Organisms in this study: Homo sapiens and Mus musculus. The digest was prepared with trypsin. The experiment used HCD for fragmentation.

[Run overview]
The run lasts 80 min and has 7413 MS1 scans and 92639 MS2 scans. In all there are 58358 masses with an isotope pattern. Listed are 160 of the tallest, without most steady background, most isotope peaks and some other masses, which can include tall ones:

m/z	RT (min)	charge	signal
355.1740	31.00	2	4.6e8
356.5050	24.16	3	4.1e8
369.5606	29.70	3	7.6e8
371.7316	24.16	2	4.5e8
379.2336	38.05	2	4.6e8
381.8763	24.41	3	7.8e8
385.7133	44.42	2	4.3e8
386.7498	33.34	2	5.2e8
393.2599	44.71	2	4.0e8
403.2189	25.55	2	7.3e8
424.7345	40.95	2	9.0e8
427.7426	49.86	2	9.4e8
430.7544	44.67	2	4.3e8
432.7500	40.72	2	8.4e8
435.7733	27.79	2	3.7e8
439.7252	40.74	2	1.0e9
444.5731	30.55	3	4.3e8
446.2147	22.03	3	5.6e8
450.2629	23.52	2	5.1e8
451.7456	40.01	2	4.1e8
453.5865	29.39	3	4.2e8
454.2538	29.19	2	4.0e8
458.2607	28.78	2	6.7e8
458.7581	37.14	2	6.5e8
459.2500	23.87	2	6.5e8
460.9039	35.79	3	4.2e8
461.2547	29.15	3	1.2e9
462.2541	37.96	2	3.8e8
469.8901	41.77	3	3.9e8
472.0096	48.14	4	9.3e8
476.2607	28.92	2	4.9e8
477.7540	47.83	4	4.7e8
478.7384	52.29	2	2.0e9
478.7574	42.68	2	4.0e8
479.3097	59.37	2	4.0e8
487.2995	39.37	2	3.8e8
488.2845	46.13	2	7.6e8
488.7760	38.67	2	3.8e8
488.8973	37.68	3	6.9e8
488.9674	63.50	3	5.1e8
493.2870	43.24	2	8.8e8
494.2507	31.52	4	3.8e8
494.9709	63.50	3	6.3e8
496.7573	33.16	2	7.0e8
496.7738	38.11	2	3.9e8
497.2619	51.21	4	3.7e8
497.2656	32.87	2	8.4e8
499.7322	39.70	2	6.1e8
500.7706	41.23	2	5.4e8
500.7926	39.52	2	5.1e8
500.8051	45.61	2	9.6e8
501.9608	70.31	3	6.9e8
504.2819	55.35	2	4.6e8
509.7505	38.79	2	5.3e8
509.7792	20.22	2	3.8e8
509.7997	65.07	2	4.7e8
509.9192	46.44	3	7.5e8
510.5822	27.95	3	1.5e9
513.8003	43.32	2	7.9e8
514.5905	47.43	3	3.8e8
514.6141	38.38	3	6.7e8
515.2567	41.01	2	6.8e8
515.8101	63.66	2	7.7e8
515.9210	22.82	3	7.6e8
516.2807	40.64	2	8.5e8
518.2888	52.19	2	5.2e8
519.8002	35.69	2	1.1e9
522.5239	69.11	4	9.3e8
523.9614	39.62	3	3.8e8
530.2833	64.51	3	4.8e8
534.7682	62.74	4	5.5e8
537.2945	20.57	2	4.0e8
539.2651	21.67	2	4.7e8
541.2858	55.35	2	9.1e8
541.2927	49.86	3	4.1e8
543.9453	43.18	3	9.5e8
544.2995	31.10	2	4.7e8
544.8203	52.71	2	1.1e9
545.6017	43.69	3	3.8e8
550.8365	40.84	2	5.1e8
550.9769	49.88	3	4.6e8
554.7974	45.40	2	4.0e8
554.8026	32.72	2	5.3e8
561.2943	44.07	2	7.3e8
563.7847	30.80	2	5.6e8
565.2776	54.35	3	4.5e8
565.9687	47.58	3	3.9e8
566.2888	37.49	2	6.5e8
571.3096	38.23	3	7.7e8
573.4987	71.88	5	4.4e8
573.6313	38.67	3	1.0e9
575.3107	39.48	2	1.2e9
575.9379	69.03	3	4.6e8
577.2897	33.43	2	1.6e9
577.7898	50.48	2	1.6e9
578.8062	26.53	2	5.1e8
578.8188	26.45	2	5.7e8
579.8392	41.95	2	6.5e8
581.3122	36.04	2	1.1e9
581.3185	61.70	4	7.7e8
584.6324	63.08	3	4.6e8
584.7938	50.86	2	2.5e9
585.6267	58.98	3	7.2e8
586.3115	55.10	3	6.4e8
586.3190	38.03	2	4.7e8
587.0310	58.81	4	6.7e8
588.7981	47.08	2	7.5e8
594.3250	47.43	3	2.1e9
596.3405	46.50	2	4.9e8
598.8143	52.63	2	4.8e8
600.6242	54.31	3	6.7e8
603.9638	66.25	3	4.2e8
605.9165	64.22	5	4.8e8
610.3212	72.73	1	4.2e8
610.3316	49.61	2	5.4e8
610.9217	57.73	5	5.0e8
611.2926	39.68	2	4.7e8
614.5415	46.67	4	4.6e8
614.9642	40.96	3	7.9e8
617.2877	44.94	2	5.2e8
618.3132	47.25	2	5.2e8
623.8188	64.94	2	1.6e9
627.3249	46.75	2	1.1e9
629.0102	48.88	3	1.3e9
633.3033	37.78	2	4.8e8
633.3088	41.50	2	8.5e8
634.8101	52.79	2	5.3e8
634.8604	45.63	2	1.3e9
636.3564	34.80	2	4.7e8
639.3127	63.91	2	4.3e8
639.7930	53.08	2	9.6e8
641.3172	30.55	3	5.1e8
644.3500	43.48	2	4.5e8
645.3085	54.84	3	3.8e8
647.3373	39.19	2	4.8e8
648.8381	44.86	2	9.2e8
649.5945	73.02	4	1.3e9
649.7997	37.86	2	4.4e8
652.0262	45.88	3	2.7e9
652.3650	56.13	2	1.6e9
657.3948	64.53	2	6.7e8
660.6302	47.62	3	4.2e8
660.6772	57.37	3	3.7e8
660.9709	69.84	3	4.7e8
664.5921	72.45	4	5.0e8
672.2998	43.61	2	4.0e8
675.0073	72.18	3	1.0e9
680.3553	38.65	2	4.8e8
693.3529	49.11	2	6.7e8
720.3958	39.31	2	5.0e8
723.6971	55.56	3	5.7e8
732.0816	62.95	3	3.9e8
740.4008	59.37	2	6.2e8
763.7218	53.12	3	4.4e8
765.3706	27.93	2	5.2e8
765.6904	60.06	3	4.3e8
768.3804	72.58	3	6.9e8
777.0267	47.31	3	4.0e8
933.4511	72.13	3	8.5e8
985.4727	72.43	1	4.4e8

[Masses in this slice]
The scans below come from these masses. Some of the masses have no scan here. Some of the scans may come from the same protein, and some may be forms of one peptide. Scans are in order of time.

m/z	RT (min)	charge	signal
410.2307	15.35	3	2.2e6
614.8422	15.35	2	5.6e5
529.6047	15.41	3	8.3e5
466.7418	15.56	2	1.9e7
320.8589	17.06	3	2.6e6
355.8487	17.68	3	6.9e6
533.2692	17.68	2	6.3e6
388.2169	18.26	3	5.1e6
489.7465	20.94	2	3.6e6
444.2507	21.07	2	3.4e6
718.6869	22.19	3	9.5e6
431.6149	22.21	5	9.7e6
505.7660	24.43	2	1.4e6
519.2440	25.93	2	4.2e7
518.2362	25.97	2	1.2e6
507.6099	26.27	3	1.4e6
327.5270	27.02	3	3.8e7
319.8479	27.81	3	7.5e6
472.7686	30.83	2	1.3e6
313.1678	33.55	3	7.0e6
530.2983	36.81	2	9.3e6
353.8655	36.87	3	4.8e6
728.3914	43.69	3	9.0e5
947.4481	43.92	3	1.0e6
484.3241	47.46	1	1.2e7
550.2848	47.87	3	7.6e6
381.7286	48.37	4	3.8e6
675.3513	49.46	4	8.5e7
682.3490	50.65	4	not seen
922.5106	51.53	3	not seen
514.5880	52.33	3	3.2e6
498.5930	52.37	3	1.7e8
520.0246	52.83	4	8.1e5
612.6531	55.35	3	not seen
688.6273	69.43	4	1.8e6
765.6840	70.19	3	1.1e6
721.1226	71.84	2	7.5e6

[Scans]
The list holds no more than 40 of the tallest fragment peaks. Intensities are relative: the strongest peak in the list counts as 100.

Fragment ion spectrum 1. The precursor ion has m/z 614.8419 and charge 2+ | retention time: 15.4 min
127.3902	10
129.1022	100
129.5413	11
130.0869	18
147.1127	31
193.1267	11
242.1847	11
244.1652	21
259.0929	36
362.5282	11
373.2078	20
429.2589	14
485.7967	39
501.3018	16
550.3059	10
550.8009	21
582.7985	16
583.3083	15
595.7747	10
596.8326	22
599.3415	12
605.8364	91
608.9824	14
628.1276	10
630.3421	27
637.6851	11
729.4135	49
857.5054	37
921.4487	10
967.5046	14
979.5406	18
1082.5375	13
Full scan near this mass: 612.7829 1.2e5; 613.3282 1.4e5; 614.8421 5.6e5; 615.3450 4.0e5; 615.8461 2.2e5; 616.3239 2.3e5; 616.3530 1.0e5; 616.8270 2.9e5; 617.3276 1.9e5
Call: EEIKVEKPEK
Confidence: confident, 99%
Alternatives: -
Protein: Neurofilament medium polypeptide (Nefm, P08553)
Ions assigned: 147.1127 = y1; 373.2078 = y3; 501.3018 = y4; 630.3421 = y5; 729.4135 = y6; 857.5054 = y7; 429.2589 = y7++; 485.7967 = y8++; 259.0929 = b2; 599.3415 = b5; 129.1022 = y1-H2O; 130.0869 = y1-NH3; 605.8364 = parent-H2O++; 242.1847 = internal-IK

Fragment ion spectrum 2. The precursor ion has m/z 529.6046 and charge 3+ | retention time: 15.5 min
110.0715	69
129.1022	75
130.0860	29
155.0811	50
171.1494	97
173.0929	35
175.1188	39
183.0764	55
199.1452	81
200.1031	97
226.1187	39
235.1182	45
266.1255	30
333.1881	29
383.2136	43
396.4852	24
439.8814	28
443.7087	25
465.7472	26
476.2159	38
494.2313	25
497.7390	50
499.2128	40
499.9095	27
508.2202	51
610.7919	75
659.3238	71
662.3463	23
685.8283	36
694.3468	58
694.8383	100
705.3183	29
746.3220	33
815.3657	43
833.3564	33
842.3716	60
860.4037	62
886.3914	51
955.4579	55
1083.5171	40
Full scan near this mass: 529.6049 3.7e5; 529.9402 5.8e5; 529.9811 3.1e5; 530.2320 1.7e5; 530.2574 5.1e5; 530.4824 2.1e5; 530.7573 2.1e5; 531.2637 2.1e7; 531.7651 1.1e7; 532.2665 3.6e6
Call: VVAPHQLHSEANER
Confidence: confident, 99%
Alternatives: -
Protein: Mitochondrial import inner membrane translocase subunit Tim29 (Timm29, Q8BGX2)
Ions assigned: 175.1188 = y1; 705.3183 = y6; 842.3716 = y7; 955.4579 = y8; 1083.5171 = y9; 610.7919 = y10++; 659.3238 = y11++; 439.8814 = y11+++; 694.8383 = y12++; 199.1452 = b2; 685.8283 = y12-H2O++; 171.1494 = a2; 110.0715 = imm H

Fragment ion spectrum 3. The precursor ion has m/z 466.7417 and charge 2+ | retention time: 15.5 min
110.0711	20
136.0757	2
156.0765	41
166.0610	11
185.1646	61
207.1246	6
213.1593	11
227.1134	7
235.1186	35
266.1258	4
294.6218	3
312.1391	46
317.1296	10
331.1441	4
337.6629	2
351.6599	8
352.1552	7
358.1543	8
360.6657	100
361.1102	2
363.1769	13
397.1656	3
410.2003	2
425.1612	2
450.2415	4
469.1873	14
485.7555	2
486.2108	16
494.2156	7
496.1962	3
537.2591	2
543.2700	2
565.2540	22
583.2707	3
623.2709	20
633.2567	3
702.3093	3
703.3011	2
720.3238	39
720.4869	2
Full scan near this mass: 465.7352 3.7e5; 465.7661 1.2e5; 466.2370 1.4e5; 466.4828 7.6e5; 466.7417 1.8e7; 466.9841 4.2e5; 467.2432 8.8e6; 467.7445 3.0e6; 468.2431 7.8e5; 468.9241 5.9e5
Call: LVPHQMAH
Confidence: confident, 99%
Alternatives: -
Protein: Cytochrome c oxidase subunit 5B, mitochondrial (Cox5b, P19536)
Ions assigned: 156.0765 = y1; 227.1134 = y2; 358.1543 = y3; 486.2108 = y4; 623.2709 = y5; 312.1391 = y5++; 720.3238 = y6; 360.6657 = y6++; 410.2003 = y7++; 213.1593 = b2; 469.1873 = y4-NH3; 703.3011 = y6-NH3; 352.1552 = y6-NH3++; 185.1646 = a2; 207.1246 = internal-PH-CO; 235.1186 = internal-PH; 266.1258 = internal-HQ; 331.1441 = internal-QMA; 363.1769 = internal-PHQ; 397.1656 = internal-HQM; 494.2156 = internal-PHQM; 565.2540 = internal-PHQMA; 110.0711 = imm H

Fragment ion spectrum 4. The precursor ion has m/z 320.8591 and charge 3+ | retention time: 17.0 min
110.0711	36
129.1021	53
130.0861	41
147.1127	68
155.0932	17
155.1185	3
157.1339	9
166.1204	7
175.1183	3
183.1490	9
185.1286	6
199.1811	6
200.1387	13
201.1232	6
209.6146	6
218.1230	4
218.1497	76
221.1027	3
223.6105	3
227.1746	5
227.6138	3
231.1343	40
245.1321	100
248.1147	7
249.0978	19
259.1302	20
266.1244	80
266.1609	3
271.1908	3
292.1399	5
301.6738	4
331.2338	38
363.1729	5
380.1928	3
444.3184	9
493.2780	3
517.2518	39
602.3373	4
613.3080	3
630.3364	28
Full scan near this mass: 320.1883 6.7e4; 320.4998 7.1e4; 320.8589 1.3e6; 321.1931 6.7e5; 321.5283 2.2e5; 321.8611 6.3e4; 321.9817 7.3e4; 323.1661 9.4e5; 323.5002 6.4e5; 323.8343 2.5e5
Call: HQPT(-18.01)AIIAK
Confidence: probable, 90%
Alternatives: -
Protein: Transketolase (Tkt, P40142)
Ions assigned: 147.1127 = y1; 218.1497 = y2; 331.2338 = y3; 166.1204 = y3++; 444.3184 = y4; 266.1244 = b2; 363.1729 = b3; 223.6105 = b4++; 517.2518 = b5; 259.1302 = b5++; 630.3364 = b6; 129.1021 = y1-H2O; 130.0861 = y1-NH3; 200.1387 = y2-H2O; 201.1232 = y2-NH3; 248.1147 = b2-H2O; 249.0978 = b2-NH3; 613.3080 = b6-NH3; 602.3373 = a6; 157.1339 = internal-AI-CO; 185.1286 = internal-AI; 199.1811 = internal-II-CO; 227.1746 = internal-II; 380.1928 = internal-QPT(-18.01)A; 110.0711 = imm H

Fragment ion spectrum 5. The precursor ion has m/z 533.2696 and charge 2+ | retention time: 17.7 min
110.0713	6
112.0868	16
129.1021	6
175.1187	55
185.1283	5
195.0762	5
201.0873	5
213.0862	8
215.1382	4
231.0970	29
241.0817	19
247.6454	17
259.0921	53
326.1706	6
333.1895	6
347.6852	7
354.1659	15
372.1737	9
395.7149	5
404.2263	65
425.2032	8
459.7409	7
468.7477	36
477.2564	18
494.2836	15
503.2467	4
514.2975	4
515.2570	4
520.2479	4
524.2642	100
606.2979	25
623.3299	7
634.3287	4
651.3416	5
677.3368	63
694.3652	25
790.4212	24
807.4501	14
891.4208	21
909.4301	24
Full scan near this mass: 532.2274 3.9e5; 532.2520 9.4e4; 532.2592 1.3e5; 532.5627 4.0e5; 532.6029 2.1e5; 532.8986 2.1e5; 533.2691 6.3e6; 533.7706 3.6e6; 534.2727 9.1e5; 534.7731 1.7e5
Call: EEIAEYRR
Confidence: confident, 99%
Alternatives: -
Protein: Neurofilament medium polypeptide (Nefm, P08553)
Ions assigned: 175.1187 = y1; 494.2836 = y3; 623.3299 = y4; 694.3652 = y5; 347.6852 = y5++; 807.4501 = y6; 404.2263 = y6++; 468.7477 = y7++; 259.0921 = b2; 372.1737 = b3; 891.4208 = b7; 477.2564 = y3-NH3; 606.2979 = y4-NH3; 677.3368 = y5-NH3; 790.4212 = y6-NH3; 395.7149 = y6-NH3++; 459.7409 = y7-H2O++; 241.0817 = b2-H2O; 354.1659 = b3-H2O; 425.2032 = b4-H2O; 231.0970 = a2; 524.2642 = parent-H2O++; 185.1283 = internal-IA; 201.0873 = internal-AE; 520.2479 = internal-AEYR; 112.0868 = imm R-NH3

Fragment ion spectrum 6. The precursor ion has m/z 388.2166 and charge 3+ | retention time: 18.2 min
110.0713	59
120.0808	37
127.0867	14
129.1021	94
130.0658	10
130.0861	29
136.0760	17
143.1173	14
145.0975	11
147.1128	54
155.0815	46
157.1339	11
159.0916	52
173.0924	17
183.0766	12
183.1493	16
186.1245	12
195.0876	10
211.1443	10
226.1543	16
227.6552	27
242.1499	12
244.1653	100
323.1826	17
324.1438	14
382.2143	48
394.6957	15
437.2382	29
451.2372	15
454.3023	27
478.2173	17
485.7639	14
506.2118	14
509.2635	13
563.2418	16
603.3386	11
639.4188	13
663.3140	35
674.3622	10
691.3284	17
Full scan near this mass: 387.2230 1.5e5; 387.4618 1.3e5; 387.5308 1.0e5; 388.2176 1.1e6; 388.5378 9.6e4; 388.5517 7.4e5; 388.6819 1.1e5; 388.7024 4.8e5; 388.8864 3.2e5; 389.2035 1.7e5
Call: EAWHGKPLPK
Confidence: probable, 90%
Alternatives: -
Protein: Transketolase (Tkt, P40142)
Ions assigned: 147.1128 = y1; 244.1653 = y2; 454.3023 = y4; 227.6552 = y4++; 639.4188 = y6; 129.1021 = y1-H2O; 130.0861 = y1-NH3; 226.1543 = y2-H2O; 183.0766 = b2-H2O; 506.2118 = b4-H2O; 563.2418 = b5-H2O; 691.3284 = b6-H2O; 394.6957 = b7-H2O++; 451.2372 = b8-H2O++; 173.0924 = a2; 382.2143 = parent-H2O+++; 183.1493 = internal-PL-CO; 186.1245 = internal-GK; 195.0876 = internal-HG; 211.1443 = internal-PL; 323.1826 = internal-HGK; 324.1438 = internal-WH; 509.2635 = internal-WHGK; 110.0713 = imm H; 159.0916 = imm W

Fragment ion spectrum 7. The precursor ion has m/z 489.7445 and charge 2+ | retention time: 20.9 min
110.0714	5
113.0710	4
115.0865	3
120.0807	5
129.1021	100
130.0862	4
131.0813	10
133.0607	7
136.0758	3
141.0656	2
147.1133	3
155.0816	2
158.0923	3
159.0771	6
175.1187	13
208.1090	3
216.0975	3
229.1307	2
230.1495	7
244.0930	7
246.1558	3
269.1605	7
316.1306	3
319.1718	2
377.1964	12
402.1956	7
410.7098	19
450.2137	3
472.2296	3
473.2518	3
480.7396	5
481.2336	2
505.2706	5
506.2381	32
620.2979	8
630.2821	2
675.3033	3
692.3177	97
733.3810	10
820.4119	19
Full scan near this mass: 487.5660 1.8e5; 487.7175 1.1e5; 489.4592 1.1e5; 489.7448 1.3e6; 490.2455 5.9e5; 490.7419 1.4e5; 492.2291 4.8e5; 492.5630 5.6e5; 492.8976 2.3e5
Call: GTKWEMAR
Confidence: confident, 99%
Alternatives: -
Protein: Neurofilament medium polypeptide (Nefm, P08553)
Ions assigned: 175.1187 = y1; 246.1558 = y2; 377.1964 = y3; 506.2381 = y4; 692.3177 = y5; 820.4119 = y6; 410.7098 = y6++; 159.0771 = b2; 473.2518 = b4; 158.0923 = y1-NH3; 229.1307 = y2-NH3; 402.1956 = y6-NH3++; 141.0656 = b2-H2O; 269.1605 = b3-H2O; 131.0813 = a2; 480.7396 = parent-H2O++; 481.2336 = parent-NH3++; 230.1495 = internal-TK; 316.1306 = internal-WE
Looks chimeric with: DQLDSVSGR/2 at m/z 488.74, with 244.0930 = b2; 319.1718 = y3; 505.2706 = y5; 620.2979 = y6; 733.3810 = y7

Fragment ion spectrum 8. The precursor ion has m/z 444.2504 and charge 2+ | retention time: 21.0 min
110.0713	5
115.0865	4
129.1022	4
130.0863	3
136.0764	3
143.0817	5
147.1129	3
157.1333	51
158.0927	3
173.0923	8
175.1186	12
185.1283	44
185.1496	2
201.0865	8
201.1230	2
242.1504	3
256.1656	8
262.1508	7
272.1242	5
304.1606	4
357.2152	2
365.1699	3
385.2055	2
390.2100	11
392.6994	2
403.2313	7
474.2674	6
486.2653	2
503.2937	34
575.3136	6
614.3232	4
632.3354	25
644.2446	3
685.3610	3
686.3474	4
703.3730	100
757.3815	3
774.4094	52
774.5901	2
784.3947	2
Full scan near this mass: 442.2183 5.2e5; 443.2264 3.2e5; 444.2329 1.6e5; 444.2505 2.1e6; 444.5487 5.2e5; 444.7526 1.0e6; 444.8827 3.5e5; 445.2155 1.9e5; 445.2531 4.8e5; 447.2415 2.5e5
Call: LAAELQSR
Confidence: confident, 99%
Alternatives: -
Protein: Diacylglycerol lipase-alpha (Dagla, Q6WQJ1)
Ions assigned: 175.1186 = y1; 262.1508 = y2; 390.2100 = y3; 503.2937 = y4; 632.3354 = y5; 703.3730 = y6; 774.4094 = y7; 185.1283 = b2; 256.1656 = b3; 385.2055 = b4; 158.0927 = y1-NH3; 486.2653 = y4-NH3; 614.3232 = y5-H2O; 685.3610 = y6-H2O; 686.3474 = y6-NH3; 757.3815 = y7-NH3; 157.1333 = a2; 357.2152 = a4; 115.0865 = internal-AA-CO; 143.0817 = internal-AA; 173.0923 = internal-AE-CO; 201.0865 = internal-AE; 242.1504 = internal-LQ; 272.1242 = internal-AAE

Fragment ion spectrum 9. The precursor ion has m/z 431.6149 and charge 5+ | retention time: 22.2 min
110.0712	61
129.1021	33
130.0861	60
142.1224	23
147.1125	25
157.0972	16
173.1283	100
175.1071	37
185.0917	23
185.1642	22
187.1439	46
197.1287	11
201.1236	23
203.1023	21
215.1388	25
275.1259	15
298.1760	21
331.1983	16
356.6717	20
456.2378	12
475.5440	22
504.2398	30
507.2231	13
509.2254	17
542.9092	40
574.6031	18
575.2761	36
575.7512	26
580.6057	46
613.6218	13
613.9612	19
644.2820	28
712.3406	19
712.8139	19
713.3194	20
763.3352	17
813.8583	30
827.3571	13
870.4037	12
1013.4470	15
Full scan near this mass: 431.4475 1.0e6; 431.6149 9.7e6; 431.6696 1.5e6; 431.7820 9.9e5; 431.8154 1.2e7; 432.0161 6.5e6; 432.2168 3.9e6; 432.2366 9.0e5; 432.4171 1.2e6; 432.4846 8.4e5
Call: LTTVLTTHHHWDHAGGNEK
Confidence: confident, 99%
Alternatives: -
Protein: Hydroxyacylglutathione hydrolase, mitochondrial (Hagh, Q99KB8)
Ions assigned: 147.1125 = y1; 504.2398 = y5; 575.2761 = y6; 712.3406 = y7; 356.6717 = y7++; 827.3571 = y8; 1013.4470 = y9; 507.2231 = y9++; 575.7512 = y10++; 644.2820 = y11++; 712.8139 = y12++; 475.5440 = y12+++; 763.3352 = y13++; 509.2254 = y13+++; 813.8583 = y14++; 542.9092 = y14+++; 870.4037 = y15++; 580.6057 = y15+++; 613.6218 = y16+++; 215.1388 = b2; 129.1021 = y1-H2O; 130.0861 = y1-NH3; 197.1287 = b2-H2O; 298.1760 = b3-H2O; 187.1439 = a2; 173.1283 = internal-TV-CO; 175.1071 = internal-TT-CO; 185.0917 = internal-TT-H2O; 201.1236 = internal-TV; 203.1023 = internal-TT; 275.1259 = internal-HH; 110.0712 = imm H; 613.9612 = y16+++ iso1; 713.3194 = y12++ iso1

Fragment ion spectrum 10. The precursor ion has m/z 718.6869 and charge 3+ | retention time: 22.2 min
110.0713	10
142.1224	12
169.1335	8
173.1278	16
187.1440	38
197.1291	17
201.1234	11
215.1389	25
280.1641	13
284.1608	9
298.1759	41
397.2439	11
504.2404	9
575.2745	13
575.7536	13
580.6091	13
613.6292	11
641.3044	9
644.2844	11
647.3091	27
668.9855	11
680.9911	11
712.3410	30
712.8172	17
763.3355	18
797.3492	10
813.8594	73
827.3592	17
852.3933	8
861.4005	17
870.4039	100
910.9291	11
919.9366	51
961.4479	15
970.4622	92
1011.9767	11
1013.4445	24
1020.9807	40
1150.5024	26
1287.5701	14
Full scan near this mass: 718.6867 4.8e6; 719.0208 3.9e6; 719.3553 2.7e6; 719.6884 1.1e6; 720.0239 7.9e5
The same neutral mass as scan 9, at another charge and at about the same time. Recurring here: scan 9's y9, y10++, y11++, y12++, y13++, y14++, y15++ and y16+++.
Call: LTTVLTTHHHWDHAGGNEK
Confidence: confident, 99%
Alternatives: -
Protein: Hydroxyacylglutathione hydrolase, mitochondrial (Hagh, Q99KB8)
Ions assigned: 504.2404 = y5; 575.2745 = y6; 712.3410 = y7; 827.3592 = y8; 1013.4445 = y9; 1150.5024 = y10; 575.7536 = y10++; 1287.5701 = y11; 644.2844 = y11++; 712.8172 = y12++; 763.3355 = y13++; 813.8594 = y14++; 870.4039 = y15++; 919.9366 = y16++; 613.6292 = y16+++; 970.4622 = y17++; 647.3091 = y17+++; 1020.9807 = y18++; 680.9911 = y18+++; 215.1389 = b2; 861.4005 = y15-H2O++; 910.9291 = y16-H2O++; 961.4479 = y17-H2O++; 1011.9767 = y18-H2O++; 197.1291 = b2-H2O; 298.1759 = b3-H2O; 397.2439 = b4-H2O; 187.1440 = a2; 173.1278 = internal-TV-CO; 201.1234 = internal-TV; 110.0713 = imm H

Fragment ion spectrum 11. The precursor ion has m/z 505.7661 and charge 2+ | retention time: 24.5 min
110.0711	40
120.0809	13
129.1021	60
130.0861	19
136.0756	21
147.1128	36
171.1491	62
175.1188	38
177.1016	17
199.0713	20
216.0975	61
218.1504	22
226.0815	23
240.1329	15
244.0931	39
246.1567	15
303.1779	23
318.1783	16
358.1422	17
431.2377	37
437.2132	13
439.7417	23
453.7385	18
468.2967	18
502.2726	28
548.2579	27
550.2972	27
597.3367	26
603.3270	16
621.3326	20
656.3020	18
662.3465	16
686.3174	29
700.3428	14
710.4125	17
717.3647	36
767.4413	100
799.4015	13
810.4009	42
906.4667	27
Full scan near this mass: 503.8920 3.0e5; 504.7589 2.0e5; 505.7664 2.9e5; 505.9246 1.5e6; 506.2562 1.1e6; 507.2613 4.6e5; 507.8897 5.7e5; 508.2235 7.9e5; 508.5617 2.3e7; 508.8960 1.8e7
Call: NEGLEHLAK
Confidence: confident, 99%
Alternatives: -
Protein: Gamma-soluble NSF attachment protein (Napg, Q9CWZ7)
Ions assigned: 147.1128 = y1; 218.1504 = y2; 468.2967 = y4; 597.3367 = y5; 767.4413 = y7; 244.0931 = b2; 129.1021 = y1-H2O; 130.0861 = y1-NH3; 439.7417 = y8-H2O++; 226.0815 = b2-H2O; 216.0975 = a2; 437.2132 = internal-GLEH; 110.0711 = imm H

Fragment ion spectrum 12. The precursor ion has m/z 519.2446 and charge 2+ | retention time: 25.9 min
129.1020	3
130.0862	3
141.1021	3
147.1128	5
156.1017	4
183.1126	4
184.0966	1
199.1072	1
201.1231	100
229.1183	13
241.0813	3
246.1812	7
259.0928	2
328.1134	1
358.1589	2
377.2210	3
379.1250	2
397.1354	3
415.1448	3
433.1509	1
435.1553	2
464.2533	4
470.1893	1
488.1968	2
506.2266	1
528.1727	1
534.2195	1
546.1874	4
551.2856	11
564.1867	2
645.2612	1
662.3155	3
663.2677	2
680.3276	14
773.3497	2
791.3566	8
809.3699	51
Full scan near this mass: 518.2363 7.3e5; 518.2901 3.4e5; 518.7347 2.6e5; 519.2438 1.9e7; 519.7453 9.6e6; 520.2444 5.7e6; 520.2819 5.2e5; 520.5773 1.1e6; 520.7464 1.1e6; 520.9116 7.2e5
Call: DIEESSMVK
Confidence: confident, 99%
Alternatives: -
Protein: Neurofilament medium polypeptide (Nefm, P08553)
Ions assigned: 147.1128 = y1; 246.1812 = y2; 377.2210 = y3; 464.2533 = y4; 551.2856 = y5; 680.3276 = y6; 809.3699 = y7; 229.1183 = b2; 358.1589 = b3; 129.1020 = y1-H2O; 130.0862 = y1-NH3; 662.3155 = y6-H2O; 791.3566 = y7-H2O; 201.1231 = a2; 241.0813 = internal-EE-H2O; 259.0928 = internal-EE; 435.1553 = internal-ESSM

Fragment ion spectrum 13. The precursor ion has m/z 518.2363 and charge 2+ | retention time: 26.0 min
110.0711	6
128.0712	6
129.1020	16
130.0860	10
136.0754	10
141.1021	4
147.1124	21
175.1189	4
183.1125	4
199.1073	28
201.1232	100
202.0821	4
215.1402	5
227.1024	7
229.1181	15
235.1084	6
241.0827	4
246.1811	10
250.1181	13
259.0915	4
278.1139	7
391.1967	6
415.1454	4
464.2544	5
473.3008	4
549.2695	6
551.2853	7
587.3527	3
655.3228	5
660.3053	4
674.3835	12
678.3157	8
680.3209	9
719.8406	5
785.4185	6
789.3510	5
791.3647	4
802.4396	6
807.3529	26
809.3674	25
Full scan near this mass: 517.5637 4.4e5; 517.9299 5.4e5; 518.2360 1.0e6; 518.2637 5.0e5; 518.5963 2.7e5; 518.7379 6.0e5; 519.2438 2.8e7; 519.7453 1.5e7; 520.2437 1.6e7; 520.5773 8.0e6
Call: DIEESS(-18.01)M(+15.99)VK
Confidence: possible, 45%
Alternatives: DIEES(-18.01)SM(+15.99)VK, possible, 40%
These differ only in where the modification sits.
Protein: Neurofilament medium polypeptide (Nefm, P08553)
Ions assigned under the best match: 147.1124 = y1; 246.1811 = y2; 549.2695 = y5; 678.3157 = y6; 807.3529 = y7; 229.1181 = b2; 129.1020 = y1-H2O; 130.0860 = y1-NH3; 660.3053 = y6-H2O; 789.3510 = y7-H2O; 201.1232 = a2; 241.0827 = internal-EE-H2O; 259.0915 = internal-EE; 415.1454 = internal-EESS(-18.01)

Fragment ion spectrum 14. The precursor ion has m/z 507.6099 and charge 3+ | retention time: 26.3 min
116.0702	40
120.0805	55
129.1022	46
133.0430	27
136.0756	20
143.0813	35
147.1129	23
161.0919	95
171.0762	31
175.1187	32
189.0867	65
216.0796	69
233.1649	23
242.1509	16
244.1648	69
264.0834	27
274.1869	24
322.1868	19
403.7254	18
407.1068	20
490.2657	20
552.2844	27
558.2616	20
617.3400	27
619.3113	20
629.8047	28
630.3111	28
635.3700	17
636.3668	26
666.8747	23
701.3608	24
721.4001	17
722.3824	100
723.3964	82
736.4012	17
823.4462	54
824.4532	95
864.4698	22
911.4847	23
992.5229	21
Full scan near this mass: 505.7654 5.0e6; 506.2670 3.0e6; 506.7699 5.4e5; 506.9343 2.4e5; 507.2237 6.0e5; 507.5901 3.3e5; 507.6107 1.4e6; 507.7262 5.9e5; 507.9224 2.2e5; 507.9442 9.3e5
Call: STVLQQQYNRVGK
Confidence: confident, 99%
Alternatives: -
Protein: Talin-1 (Tln1, P26039)
Ions assigned: 147.1129 = y1; 736.4012 = y6; 864.4698 = y7; 992.5229 = y8; 617.3400 = y10++; 666.8747 = y11++; 189.0867 = b2; 129.1022 = y1-H2O; 552.2844 = y9-NH3++; 171.0762 = b2-H2O; 161.0919 = a2; 136.0756 = imm Y

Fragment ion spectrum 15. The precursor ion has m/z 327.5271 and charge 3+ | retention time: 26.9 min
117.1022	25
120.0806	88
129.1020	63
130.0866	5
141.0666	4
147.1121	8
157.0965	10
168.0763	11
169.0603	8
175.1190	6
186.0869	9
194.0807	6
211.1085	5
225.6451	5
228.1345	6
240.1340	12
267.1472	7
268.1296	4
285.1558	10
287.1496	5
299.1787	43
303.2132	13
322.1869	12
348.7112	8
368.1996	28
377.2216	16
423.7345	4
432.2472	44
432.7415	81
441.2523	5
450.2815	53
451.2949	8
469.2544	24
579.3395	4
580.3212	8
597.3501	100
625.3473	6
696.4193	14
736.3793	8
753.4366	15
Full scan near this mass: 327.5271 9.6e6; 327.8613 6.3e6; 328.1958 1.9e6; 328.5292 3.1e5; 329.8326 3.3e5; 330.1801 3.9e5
Call: VQGVFFRK
Confidence: confident, 99%
Alternatives: -
Protein: Acylphosphatase-1 (Acyp1, P56376)
Ions assigned: 147.1121 = y1; 303.2132 = y2; 450.2815 = y3; 225.6451 = y3++; 597.3501 = y4; 299.1787 = y4++; 696.4193 = y5; 348.7112 = y5++; 753.4366 = y6; 377.2216 = y6++; 441.2523 = y7++; 228.1345 = b2; 285.1558 = b3; 129.1020 = y1-H2O; 130.0866 = y1-NH3; 579.3395 = y4-H2O; 580.3212 = y4-NH3; 432.7415 = y7-NH3++; 211.1085 = b2-NH3; 267.1472 = b3-H2O; 268.1296 = b3-NH3; 157.0965 = internal-GV; 186.0869 = internal-QG; 120.0806 = imm F

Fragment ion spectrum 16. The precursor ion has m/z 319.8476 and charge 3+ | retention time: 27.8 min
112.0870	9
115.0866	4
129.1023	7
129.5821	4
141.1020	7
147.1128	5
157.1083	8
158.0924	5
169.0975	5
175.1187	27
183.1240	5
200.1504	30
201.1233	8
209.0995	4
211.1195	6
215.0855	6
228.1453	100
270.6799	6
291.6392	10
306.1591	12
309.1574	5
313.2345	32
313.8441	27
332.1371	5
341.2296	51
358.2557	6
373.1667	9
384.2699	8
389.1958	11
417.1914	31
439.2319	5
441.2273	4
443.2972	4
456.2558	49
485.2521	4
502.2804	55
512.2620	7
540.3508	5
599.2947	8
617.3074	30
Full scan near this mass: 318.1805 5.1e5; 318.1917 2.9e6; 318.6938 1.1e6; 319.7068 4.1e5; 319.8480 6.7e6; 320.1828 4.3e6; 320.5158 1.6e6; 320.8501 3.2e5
Call: RALDLT(-18.01)MR
Confidence: probable, 90%
Alternatives: -
Protein: Cytochrome b-c1 complex subunit 7 (Uqcrb, Q9D855)
Ions assigned: 175.1187 = y1; 306.1591 = y2; 389.1958 = y3; 502.2804 = y4; 617.3074 = y5; 309.1574 = y5++; 228.1453 = b2; 341.2296 = b3; 456.2558 = b4; 157.1083 = y1-H2O; 158.0924 = y1-NH3; 485.2521 = y4-NH3; 599.2947 = y5-H2O; 211.1195 = b2-NH3; 439.2319 = b4-NH3; 200.1504 = a2; 313.2345 = a3; 313.8441 = parent-H2O+++; 215.0855 = internal-T(-18.01)M; 112.0870 = imm R-NH3

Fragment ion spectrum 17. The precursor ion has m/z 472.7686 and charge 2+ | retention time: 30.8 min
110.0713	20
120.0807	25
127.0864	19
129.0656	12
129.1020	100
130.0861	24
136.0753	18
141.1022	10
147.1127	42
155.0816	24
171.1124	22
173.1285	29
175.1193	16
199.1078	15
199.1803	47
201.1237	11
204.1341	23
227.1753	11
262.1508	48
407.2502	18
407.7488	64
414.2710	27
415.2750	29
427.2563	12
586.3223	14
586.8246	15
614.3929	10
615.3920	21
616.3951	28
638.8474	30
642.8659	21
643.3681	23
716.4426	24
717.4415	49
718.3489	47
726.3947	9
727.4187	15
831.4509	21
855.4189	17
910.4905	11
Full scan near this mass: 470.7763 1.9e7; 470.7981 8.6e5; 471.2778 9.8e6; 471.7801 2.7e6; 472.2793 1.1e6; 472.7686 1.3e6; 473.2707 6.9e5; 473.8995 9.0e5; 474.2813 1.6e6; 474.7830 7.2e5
Call: LLAEEIEK
Confidence: confident, 99%
Alternatives: -
Protein: KH domain-containing, RNA-binding, signal transduction-associated protein 2 (Khdrbs2, Q9WU01)
Ions assigned: 147.1127 = y1; 718.3489 = y6; 831.4509 = y7; 227.1753 = b2; 427.2563 = b4; 129.1020 = y1-H2O; 130.0861 = y1-NH3; 199.1803 = a2

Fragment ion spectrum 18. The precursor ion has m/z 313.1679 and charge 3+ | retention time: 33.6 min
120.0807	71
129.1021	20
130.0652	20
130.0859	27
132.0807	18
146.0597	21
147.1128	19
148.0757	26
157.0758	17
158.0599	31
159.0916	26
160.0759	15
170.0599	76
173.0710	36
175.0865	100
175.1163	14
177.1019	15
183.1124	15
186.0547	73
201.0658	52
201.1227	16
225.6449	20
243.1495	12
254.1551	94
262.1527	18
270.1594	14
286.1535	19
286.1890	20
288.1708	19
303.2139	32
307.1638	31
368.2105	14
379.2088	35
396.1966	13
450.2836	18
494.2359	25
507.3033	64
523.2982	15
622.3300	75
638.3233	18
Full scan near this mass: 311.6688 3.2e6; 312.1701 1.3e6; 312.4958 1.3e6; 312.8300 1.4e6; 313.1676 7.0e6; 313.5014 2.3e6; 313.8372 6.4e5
Call: W(+15.99)LDGFRK
Confidence: probable, 90%
Alternatives: -
Protein: Cytochrome b-c1 complex subunit 7 (Uqcrb, Q9D855)
Ions assigned: 147.1128 = y1; 303.2139 = y2; 450.2836 = y3; 225.6449 = y3++; 507.3033 = y4; 254.1551 = y4++; 622.3300 = y5; 368.2105 = y6++; 396.1966 = b6++; 129.1021 = y1-H2O; 130.0859 = y1-NH3; 286.1890 = y2-NH3; 175.0865 = a1; 288.1708 = a2; 307.1638 = parent-H2O+++; 120.0807 = imm F; 159.0916 = imm W

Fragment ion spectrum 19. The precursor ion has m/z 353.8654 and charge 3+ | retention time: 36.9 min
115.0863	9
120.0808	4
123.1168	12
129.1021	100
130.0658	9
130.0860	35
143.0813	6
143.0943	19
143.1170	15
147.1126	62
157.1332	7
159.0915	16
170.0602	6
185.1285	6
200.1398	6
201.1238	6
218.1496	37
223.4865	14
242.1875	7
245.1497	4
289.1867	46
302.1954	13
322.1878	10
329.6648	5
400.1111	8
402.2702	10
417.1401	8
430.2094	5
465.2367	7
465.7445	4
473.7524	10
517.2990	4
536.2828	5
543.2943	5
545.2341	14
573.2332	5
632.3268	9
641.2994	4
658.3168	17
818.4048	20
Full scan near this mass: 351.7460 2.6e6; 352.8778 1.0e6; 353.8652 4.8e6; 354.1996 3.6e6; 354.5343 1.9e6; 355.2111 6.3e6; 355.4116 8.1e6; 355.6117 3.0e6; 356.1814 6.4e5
Call: IKWDDLAAK
Confidence: confident, 99%
Alternatives: -
Protein: Ribosomal protein S6 kinase alpha-5 (Rps6ka5, Q8C050)
Ions assigned: 147.1126 = y1; 218.1496 = y2; 289.1867 = y3; 402.2702 = y4; 517.2990 = y5; 632.3268 = y6; 818.4048 = y7; 473.7524 = y8++; 242.1875 = b2; 543.2943 = b4; 658.3168 = b5; 329.6648 = b5++; 129.1021 = y1-H2O; 130.0860 = y1-NH3; 200.1398 = y2-H2O; 201.1238 = y2-NH3; 465.2367 = y8-NH3++; 641.2994 = b5-NH3; 115.0863 = internal-AA-CO; 143.0813 = internal-AA; 157.1332 = internal-LA-CO; 185.1285 = internal-LA; 417.1401 = internal-WDD; 430.2094 = internal-KWD; 545.2341 = internal-KWDD; 159.0915 = imm W

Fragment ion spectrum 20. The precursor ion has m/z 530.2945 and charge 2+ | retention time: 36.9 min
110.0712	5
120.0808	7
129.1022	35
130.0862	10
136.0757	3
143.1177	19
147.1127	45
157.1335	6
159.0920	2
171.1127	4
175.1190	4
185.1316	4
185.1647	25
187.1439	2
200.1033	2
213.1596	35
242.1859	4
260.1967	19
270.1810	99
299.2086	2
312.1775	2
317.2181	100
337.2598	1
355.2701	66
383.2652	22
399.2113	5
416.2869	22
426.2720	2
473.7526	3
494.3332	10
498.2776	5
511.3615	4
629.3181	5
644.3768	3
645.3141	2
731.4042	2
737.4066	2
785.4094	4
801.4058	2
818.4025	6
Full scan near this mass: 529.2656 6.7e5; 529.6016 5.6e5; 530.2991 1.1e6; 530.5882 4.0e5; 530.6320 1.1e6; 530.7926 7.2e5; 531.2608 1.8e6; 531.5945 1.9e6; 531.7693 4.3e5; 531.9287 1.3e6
Same neutral mass as scan 19, at another charge and at about the same time. The peaks in common include that scan's b2, y1, y7 and y8++.
Call: IKWDDLAAK
Confidence: probable, 90%
Alternatives: -
Protein: Ribosomal protein S6 kinase alpha-5 (Rps6ka5, Q8C050)
Ions assigned: 147.1127 = y1; 818.4025 = y7; 473.7526 = y8++; 242.1859 = b2; 129.1022 = y1-H2O; 130.0862 = y1-NH3; 159.0920 = imm W

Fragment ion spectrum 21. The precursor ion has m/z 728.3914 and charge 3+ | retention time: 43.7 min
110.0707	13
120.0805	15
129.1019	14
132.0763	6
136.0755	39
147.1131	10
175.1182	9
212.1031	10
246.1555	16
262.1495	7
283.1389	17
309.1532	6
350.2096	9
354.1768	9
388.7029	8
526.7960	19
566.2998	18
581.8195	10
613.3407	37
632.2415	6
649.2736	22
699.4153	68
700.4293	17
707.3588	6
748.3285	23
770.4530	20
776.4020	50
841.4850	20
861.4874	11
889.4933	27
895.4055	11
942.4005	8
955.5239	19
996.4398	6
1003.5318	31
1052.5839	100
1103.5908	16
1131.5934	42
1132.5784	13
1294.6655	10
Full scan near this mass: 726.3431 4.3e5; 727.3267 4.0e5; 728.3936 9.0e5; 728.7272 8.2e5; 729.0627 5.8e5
Call: RAASLNYLNQPNAAPLQVSR
Confidence: confident, 99%
Alternatives: -
Protein: Kinesin light chain 4 (Klc4, Q9DBS5)
Ions assigned: 175.1182 = y1; 262.1495 = y2; 699.4153 = y6; 350.2096 = y6++; 770.4530 = y7; 841.4850 = y8; 955.5239 = y9; 1052.5839 = y10; 526.7960 = y10++; 1294.6655 = y12; 613.3407 = b6; 776.4020 = b7; 388.7029 = b7++; 889.4933 = b8; 1003.5318 = b9; 1131.5934 = b10; 566.2998 = b10++; 707.3588 = b13++; 581.8195 = y11-H2O++; 861.4874 = a8; 1103.5908 = a10; 212.1031 = internal-PN; 283.1389 = internal-PNA; 354.1768 = internal-PNAA; 136.0755 = imm Y

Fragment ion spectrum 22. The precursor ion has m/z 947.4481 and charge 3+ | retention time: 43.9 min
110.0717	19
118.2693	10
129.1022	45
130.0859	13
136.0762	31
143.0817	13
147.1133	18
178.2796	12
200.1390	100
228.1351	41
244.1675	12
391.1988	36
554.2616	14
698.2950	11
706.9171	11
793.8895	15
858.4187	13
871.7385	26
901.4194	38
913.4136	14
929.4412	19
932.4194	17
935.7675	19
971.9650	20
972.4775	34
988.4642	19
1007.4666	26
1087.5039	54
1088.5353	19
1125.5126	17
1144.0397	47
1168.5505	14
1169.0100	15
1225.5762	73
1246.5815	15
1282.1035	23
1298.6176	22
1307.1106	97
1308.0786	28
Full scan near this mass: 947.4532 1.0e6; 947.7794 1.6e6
Call: NIYYLC(+57.02)APNRHLAEHSPYYEAMK
Confidence: confident, 99%
Alternatives: -
Protein: Heat shock protein 75 kDa, mitochondrial (Trap1, Q9CQN1)
Ions assigned: 147.1133 = y1; 901.4194 = y7; 988.4642 = y8; 1125.5126 = y9; 971.9650 = y16++; 1007.4666 = y17++; 1087.5039 = y18++; 1144.0397 = y19++; 1225.5762 = y20++; 1307.1106 = y21++; 871.7385 = y21+++; 228.1351 = b2; 391.1988 = b3; 554.2616 = b4; 793.8895 = b13++; 858.4187 = b14++; 1246.5815 = b20++; 1282.1035 = b21++; 129.1022 = y1-H2O; 130.0859 = y1-NH3; 200.1390 = a2; 110.0717 = imm H; 136.0762 = imm Y

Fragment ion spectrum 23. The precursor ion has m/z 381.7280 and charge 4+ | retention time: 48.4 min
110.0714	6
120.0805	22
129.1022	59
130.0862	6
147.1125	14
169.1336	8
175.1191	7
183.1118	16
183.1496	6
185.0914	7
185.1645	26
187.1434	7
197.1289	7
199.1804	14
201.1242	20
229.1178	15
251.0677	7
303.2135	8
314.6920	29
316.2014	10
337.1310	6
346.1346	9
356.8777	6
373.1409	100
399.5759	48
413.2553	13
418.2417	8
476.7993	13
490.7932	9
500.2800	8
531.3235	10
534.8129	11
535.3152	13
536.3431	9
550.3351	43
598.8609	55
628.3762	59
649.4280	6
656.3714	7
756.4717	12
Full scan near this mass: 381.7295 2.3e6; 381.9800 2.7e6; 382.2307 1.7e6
Call: VLDPFT(-18.01)IKPLDRK
Confidence: probable, 90%
Alternatives: -
Protein: Transketolase (Tkt, P40142)
Ions assigned: 147.1125 = y1; 303.2135 = y2; 418.2417 = y3; 531.3235 = y4; 628.3762 = y5; 314.6920 = y5++; 756.4717 = y6; 476.7993 = y8++; 550.3351 = y9++; 598.8609 = y10++; 399.5759 = y10+++; 656.3714 = y11++; 129.1022 = y1-H2O; 130.0862 = y1-NH3; 185.1645 = a2; 169.1336 = internal-T(-18.01)I-CO; 197.1289 = internal-T(-18.01)I; 201.1242 = internal-LD-CO; 229.1178 = internal-LD; 120.0805 = imm F

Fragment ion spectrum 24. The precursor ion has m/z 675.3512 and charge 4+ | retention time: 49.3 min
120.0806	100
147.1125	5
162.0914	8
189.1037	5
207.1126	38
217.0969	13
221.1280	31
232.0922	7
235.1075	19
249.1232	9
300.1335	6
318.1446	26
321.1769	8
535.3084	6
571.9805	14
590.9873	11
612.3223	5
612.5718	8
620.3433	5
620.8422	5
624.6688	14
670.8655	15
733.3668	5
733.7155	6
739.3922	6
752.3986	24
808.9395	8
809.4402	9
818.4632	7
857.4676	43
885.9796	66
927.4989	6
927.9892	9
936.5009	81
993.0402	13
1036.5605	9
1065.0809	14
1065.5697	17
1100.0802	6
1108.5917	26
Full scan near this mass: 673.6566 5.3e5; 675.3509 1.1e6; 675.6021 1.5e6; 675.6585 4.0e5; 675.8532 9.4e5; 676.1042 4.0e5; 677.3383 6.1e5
Call: FSTFSGSITGPLYTHRQPSVTISSK
Confidence: confident, 99%
Alternatives: -
Protein: Neurofilament medium polypeptide (Nefm, P08553)
Ions assigned: 147.1125 = y1; 321.1769 = y3; 535.3084 = y5; 818.4632 = y8; 620.3433 = y11++; 670.8655 = y12++; 752.3986 = y13++; 808.9395 = y14++; 857.4676 = y15++; 571.9805 = y15+++; 885.9796 = y16++; 590.9873 = y16+++; 936.5009 = y17++; 624.6688 = y17+++; 993.0402 = y18++; 1036.5605 = y19++; 1108.5917 = y21++; 739.3922 = y21+++; 235.1075 = b2; 927.4989 = y17-H2O++; 927.9892 = y17-NH3++; 1100.0802 = y21-NH3++; 217.0969 = b2-H2O; 318.1446 = b3-H2O; 207.1126 = a2; 221.1280 = internal-TF-CO; 232.0922 = internal-SGS; 249.1232 = internal-TF; 120.0806 = imm F; 620.8422 = y11++ iso1; 809.4402 = y14++ iso1

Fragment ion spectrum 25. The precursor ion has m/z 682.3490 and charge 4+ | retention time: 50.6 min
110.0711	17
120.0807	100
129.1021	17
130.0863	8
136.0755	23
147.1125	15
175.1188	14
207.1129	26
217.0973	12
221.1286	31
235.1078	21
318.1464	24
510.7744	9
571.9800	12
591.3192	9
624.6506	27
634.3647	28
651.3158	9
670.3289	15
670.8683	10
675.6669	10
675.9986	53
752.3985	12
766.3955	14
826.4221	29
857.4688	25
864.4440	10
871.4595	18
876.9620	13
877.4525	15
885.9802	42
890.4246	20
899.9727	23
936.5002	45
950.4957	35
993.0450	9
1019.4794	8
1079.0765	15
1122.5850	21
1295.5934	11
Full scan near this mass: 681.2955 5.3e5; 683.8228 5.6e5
Call: FSTFSGS(+27.99)ITGPLYTHRQPSVTISSK
Confidence: unlikely, 30%
Alternatives: FSTFS(+27.99)GSITGPLYTHRQPSVTISSK, unlikely, 5%
These differ only in where the modification sits.
Protein: Neurofilament medium polypeptide (Nefm, P08553), if the peptide is right
Ions assigned under the best match: 147.1125 = y1; 670.8683 = y12++; 752.3985 = y13++; 857.4688 = y15++; 571.9800 = y15+++; 885.9802 = y16++; 936.5002 = y17++; 993.0450 = y18++; 1079.0765 = y20++; 1122.5850 = y21++; 235.1078 = b2; 129.1021 = y1-H2O; 130.0863 = y1-NH3; 217.0973 = b2-H2O; 318.1464 = b3-H2O; 207.1129 = a2; 110.0711 = imm H; 120.0807 = imm F; 136.0755 = imm Y

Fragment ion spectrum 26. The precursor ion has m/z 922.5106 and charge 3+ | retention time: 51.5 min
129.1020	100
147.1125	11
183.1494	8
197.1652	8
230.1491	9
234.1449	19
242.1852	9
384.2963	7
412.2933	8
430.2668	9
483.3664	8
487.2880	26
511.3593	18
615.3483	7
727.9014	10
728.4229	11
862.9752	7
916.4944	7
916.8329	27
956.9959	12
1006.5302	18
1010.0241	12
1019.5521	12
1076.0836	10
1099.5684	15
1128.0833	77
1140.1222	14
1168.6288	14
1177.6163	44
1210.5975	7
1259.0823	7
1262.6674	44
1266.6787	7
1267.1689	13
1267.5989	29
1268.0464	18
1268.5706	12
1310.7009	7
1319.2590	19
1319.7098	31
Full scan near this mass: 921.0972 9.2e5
Call: KLGLVGWVQNTDRGTVQGQLQGPVSK
Confidence: confident, 99%
Alternatives: -
Protein: Acylphosphatase-1 (Acyp1, P56376)
Ions assigned: 147.1125 = y1; 234.1449 = y2; 430.2668 = y4; 487.2880 = y5; 615.3483 = y6; 728.4229 = y7; 727.9014 = y14++; 956.9959 = y18++; 1006.5302 = y19++; 1099.5684 = y20++; 1128.0833 = y21++; 1177.6163 = y22++; 1262.6674 = y24++; 242.1852 = b2; 412.2933 = b4; 511.3593 = b5; 862.9752 = b16++; 1019.5521 = b19++; 1076.0836 = b20++; 1140.1222 = b21++; 1168.6288 = b22++; 1266.6787 = b24++; 129.1020 = y1-H2O; 1310.7009 = y25-NH3++; 384.2963 = a4; 483.3664 = a5; 916.4944 = parent-H2O+++; 916.8329 = parent-NH3+++

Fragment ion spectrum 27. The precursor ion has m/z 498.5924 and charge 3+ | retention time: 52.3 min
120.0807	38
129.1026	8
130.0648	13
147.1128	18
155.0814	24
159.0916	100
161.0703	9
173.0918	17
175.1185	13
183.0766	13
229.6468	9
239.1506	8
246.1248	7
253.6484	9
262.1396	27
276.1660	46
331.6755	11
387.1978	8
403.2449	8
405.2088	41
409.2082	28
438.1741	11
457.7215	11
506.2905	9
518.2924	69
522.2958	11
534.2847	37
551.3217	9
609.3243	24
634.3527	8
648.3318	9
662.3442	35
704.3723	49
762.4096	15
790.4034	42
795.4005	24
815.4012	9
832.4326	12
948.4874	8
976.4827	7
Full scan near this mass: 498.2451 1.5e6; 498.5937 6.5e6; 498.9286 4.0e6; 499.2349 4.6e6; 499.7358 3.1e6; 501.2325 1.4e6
Call: VRFMQQWLETR
Confidence: confident, 99%
Alternatives: -
Protein: Acylphosphatase-1 (Acyp1, P56376)
Ions assigned: 175.1185 = y1; 276.1660 = y2; 405.2088 = y3; 518.2924 = y4; 704.3723 = y5; 832.4326 = y6; 403.2449 = b3; 534.2847 = b4; 662.3442 = b5; 331.6755 = b5++; 790.4034 = b6; 976.4827 = b7; 387.1978 = y3-H2O; 815.4012 = y6-NH3; 239.1506 = b2-NH3; 120.0807 = b2-NH3++; 506.2905 = a4; 634.3527 = a5; 762.4096 = a6; 948.4874 = a7; 159.0916 = imm W

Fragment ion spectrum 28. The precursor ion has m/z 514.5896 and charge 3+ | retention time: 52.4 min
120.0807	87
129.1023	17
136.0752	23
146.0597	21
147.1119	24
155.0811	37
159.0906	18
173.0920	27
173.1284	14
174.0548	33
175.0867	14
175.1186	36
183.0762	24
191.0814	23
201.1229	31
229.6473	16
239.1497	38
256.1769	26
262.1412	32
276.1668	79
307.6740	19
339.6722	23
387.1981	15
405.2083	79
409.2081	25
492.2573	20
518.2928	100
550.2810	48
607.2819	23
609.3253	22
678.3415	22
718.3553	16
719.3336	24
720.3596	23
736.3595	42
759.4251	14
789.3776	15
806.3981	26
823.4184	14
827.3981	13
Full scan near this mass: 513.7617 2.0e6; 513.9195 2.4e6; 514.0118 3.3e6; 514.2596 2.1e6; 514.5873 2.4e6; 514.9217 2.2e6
Relative to scan 27, this peptide measures about 47.99 Da heavier. Recurring here: scan 27's y1, y2, y3 and y4.
Call: VRFM(+15.99)QQW(+31.99)LETR
Confidence: probable, 90%
Alternatives: -
Protein: Acylphosphatase-1 (Acyp1, P56376)
Ions assigned: 175.1186 = y1; 276.1668 = y2; 405.2083 = y3; 518.2928 = y4; 736.3595 = y5; 256.1769 = b2; 550.2810 = b4; 678.3415 = b5; 339.6722 = b5++; 806.3981 = b6; 387.1981 = y3-H2O; 718.3553 = y5-H2O; 719.3336 = y5-NH3; 239.1497 = b2-NH3; 120.0807 = b2-NH3++; 789.3776 = b6-NH3; 159.0906 = imm W

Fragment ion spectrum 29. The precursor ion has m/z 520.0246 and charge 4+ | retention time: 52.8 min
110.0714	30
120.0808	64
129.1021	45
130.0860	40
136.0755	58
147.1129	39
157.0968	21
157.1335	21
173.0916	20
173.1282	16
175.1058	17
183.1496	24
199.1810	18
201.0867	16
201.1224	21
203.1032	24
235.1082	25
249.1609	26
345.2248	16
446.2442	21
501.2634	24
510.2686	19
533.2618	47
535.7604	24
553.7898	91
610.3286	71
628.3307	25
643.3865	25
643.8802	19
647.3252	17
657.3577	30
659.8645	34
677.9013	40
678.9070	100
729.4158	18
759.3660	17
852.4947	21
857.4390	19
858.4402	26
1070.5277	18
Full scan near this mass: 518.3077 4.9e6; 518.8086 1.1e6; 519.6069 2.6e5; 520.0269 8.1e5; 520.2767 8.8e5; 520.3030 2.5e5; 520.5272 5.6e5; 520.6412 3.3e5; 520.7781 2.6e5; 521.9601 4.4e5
Call: KLEQEMVLSQAFGRDLGR
Confidence: probable, 90%
Alternatives: -
Protein: Diacylglycerol lipase-alpha (Dagla, Q6WQJ1)
Ions assigned: 345.2248 = y3; 446.2442 = y8++; 510.2686 = y9++; 553.7898 = y10++; 610.3286 = y11++; 659.8645 = y12++; 628.3307 = b5; 759.3660 = b6; 858.4402 = b7; 501.2634 = y9-H2O++; 120.0808 = imm F

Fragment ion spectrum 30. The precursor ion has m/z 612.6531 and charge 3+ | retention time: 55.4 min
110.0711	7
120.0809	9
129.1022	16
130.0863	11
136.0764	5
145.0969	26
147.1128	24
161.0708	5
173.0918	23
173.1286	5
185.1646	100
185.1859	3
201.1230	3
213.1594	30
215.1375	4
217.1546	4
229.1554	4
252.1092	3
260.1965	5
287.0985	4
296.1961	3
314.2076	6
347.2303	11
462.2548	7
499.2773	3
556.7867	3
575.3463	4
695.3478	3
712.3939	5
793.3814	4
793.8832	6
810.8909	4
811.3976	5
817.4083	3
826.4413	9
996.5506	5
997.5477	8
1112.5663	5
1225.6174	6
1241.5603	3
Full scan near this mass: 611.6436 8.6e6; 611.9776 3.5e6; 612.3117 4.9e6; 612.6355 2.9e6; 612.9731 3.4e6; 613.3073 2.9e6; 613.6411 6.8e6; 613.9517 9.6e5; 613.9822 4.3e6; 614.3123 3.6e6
Call: unidentified

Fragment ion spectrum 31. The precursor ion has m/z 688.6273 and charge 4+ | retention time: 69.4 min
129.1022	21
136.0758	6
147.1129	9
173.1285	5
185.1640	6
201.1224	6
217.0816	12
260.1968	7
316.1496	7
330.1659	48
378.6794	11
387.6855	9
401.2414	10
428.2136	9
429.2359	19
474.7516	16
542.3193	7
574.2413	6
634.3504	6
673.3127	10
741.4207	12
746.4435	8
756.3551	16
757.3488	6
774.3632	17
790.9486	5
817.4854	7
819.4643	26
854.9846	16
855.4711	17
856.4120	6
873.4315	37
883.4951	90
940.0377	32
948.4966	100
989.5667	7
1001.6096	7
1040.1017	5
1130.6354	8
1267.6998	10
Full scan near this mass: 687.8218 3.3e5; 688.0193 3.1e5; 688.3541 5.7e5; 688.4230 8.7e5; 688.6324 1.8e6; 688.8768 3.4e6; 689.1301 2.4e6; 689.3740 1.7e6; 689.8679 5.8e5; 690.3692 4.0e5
Call: SKDDQVTVIGAGVTLHEALAAAESLKK
Confidence: confident, 99%
Alternatives: -
Protein: Transketolase (Tkt, P40142)
Ions assigned: 147.1129 = y1; 746.4435 = y7; 817.4854 = y8; 1001.6096 = y10; 1130.6354 = y11; 1267.6998 = y12; 634.3504 = y12++; 741.4207 = y14++; 790.9486 = y15++; 819.4643 = y16++; 854.9846 = y17++; 883.4951 = y18++; 940.0377 = y19++; 989.5667 = y20++; 1040.1017 = y21++; 574.2413 = b5; 673.3127 = b6; 774.3632 = b7; 387.6855 = b7++; 873.4315 = b8; 129.1022 = y1-H2O; 756.3551 = b7-H2O; 378.6794 = b7-H2O++; 856.4120 = b8-NH3; 428.2136 = b8-H2O++; 173.1285 = internal-VT-CO; 201.1224 = internal-VT; 217.0816 = internal-ES; 330.1659 = internal-ESL

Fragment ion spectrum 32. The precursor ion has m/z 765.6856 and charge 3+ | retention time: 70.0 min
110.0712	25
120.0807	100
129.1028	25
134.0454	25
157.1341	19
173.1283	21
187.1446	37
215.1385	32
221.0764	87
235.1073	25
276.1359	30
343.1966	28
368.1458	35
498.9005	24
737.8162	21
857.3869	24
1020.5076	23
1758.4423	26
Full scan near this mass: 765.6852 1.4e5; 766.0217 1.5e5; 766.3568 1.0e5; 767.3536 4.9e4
Call: TLQPSNPTEGSNPDTLFQFSD
Confidence: probable, 90%
Alternatives: -
Protein: Ribosomal protein S6 kinase alpha-5 (Rps6ka5, Q8C050)
Ions assigned: 134.0454 = y1; 221.0764 = y2; 368.1458 = y3; 215.1385 = b2; 343.1966 = b3; 187.1446 = a2; 235.1073 = internal-FS; 276.1359 = internal-FQ; 120.0807 = imm F

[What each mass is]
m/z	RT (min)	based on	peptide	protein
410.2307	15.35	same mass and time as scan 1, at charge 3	EEIKVEKPEK	Nefm
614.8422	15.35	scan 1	EEIKVEKPEK	Nefm
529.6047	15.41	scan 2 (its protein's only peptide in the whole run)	VVAPHQLHSEANER	Timm29 (rests on one peptide)
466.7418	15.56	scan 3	LVPHQMAH	Cox5b
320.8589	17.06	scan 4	HQPT(-18.01)AIIAK	Tkt
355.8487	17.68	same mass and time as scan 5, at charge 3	EEIAEYRR	Nefm
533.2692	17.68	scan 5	EEIAEYRR	Nefm
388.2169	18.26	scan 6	EAWHGKPLPK	Tkt
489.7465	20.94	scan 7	GTKWEMAR	Nefm
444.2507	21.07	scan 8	LAAELQSR	Dagla
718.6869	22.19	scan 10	LTTVLTTHHHWDHAGGNEK	Hagh
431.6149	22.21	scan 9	LTTVLTTHHHWDHAGGNEK	Hagh
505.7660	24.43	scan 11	NEGLEHLAK	Napg
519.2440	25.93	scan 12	DIEESSMVK	Nefm
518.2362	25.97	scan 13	DIEESS(-18.01)M(+15.99)VK (site uncertain)	Nefm
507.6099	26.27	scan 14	STVLQQQYNRVGK	Tln1
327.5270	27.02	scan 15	VQGVFFRK	Acyp1
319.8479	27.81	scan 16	RALDLT(-18.01)MR	Uqcrb
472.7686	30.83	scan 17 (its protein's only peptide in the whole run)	LLAEEIEK	Khdrbs2 (rests on one peptide)
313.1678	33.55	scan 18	W(+15.99)LDGFRK	Uqcrb
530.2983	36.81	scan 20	IKWDDLAAK	Rps6ka5
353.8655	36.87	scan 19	IKWDDLAAK	Rps6ka5
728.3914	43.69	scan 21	RAASLNYLNQPNAAPLQVSR	Klc4
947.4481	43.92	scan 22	NIYYLC(+57.02)APNRHLAEHSPYYEAMK	Trap1
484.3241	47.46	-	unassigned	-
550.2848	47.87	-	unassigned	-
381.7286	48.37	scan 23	VLDPFT(-18.01)IKPLDRK	Tkt
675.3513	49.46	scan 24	FSTFSGSITGPLYTHRQPSVTISSK	Nefm
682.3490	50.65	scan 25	FSTFSGS(+27.99)ITGPLYTHRQPSVTISSK (only a guess)	Nefm, if the peptide is right
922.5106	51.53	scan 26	KLGLVGWVQNTDRGTVQGQLQGPVSK	Acyp1
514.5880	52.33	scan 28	VRFM(+15.99)QQW(+31.99)LETR	Acyp1
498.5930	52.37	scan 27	VRFMQQWLETR	Acyp1
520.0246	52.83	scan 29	KLEQEMVLSQAFGRDLGR	Dagla
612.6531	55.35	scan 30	unassigned	-
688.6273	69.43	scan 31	SKDDQVTVIGAGVTLHEALAAAESLKK	Tkt
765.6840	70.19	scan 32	TLQPSNPTEGSNPDTLFQFSD	Rps6ka5
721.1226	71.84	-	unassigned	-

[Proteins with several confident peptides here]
- Scans 1, 5, 7, 12, 13 and 24: 5 peptides of Neurofilament medium polypeptide (Nefm, P08553). These scans cover residues 207-215, 313-320, 370-377, 410-434 and 593-602 of its 848 residues. Scan 25 may belong here too.
- Scans 4, 6, 23 and 31: 4 peptides of Transketolase (Tkt, P40142). These scans cover residues 233-241, 255-264, 498-524 and 531-543 of its 623 residues.
- Scans 8 and 29: 2 peptides of Diacylglycerol lipase-alpha (Dagla, Q6WQJ1). These scans cover residues 442-459 and 768-775 of its 1044 residues.
- Scans 15, 26, 27 and 28: 3 peptides of Acylphosphatase-1 (Acyp1, P56376). These scans cover residues 18-25 and 33-69 of its 99 residues.
- Scans 16 and 18: 2 peptides of Cytochrome b-c1 complex subunit 7 (Uqcrb, Q9D855). These scans cover residues 13-19 and 65-72 of its 111 residues.
- Scans 19, 20 and 32: 2 peptides of Ribosomal protein S6 kinase alpha-5 (Rps6ka5, Q8C050). These scans cover residues 320-328 and 843-863 of its 863 residues.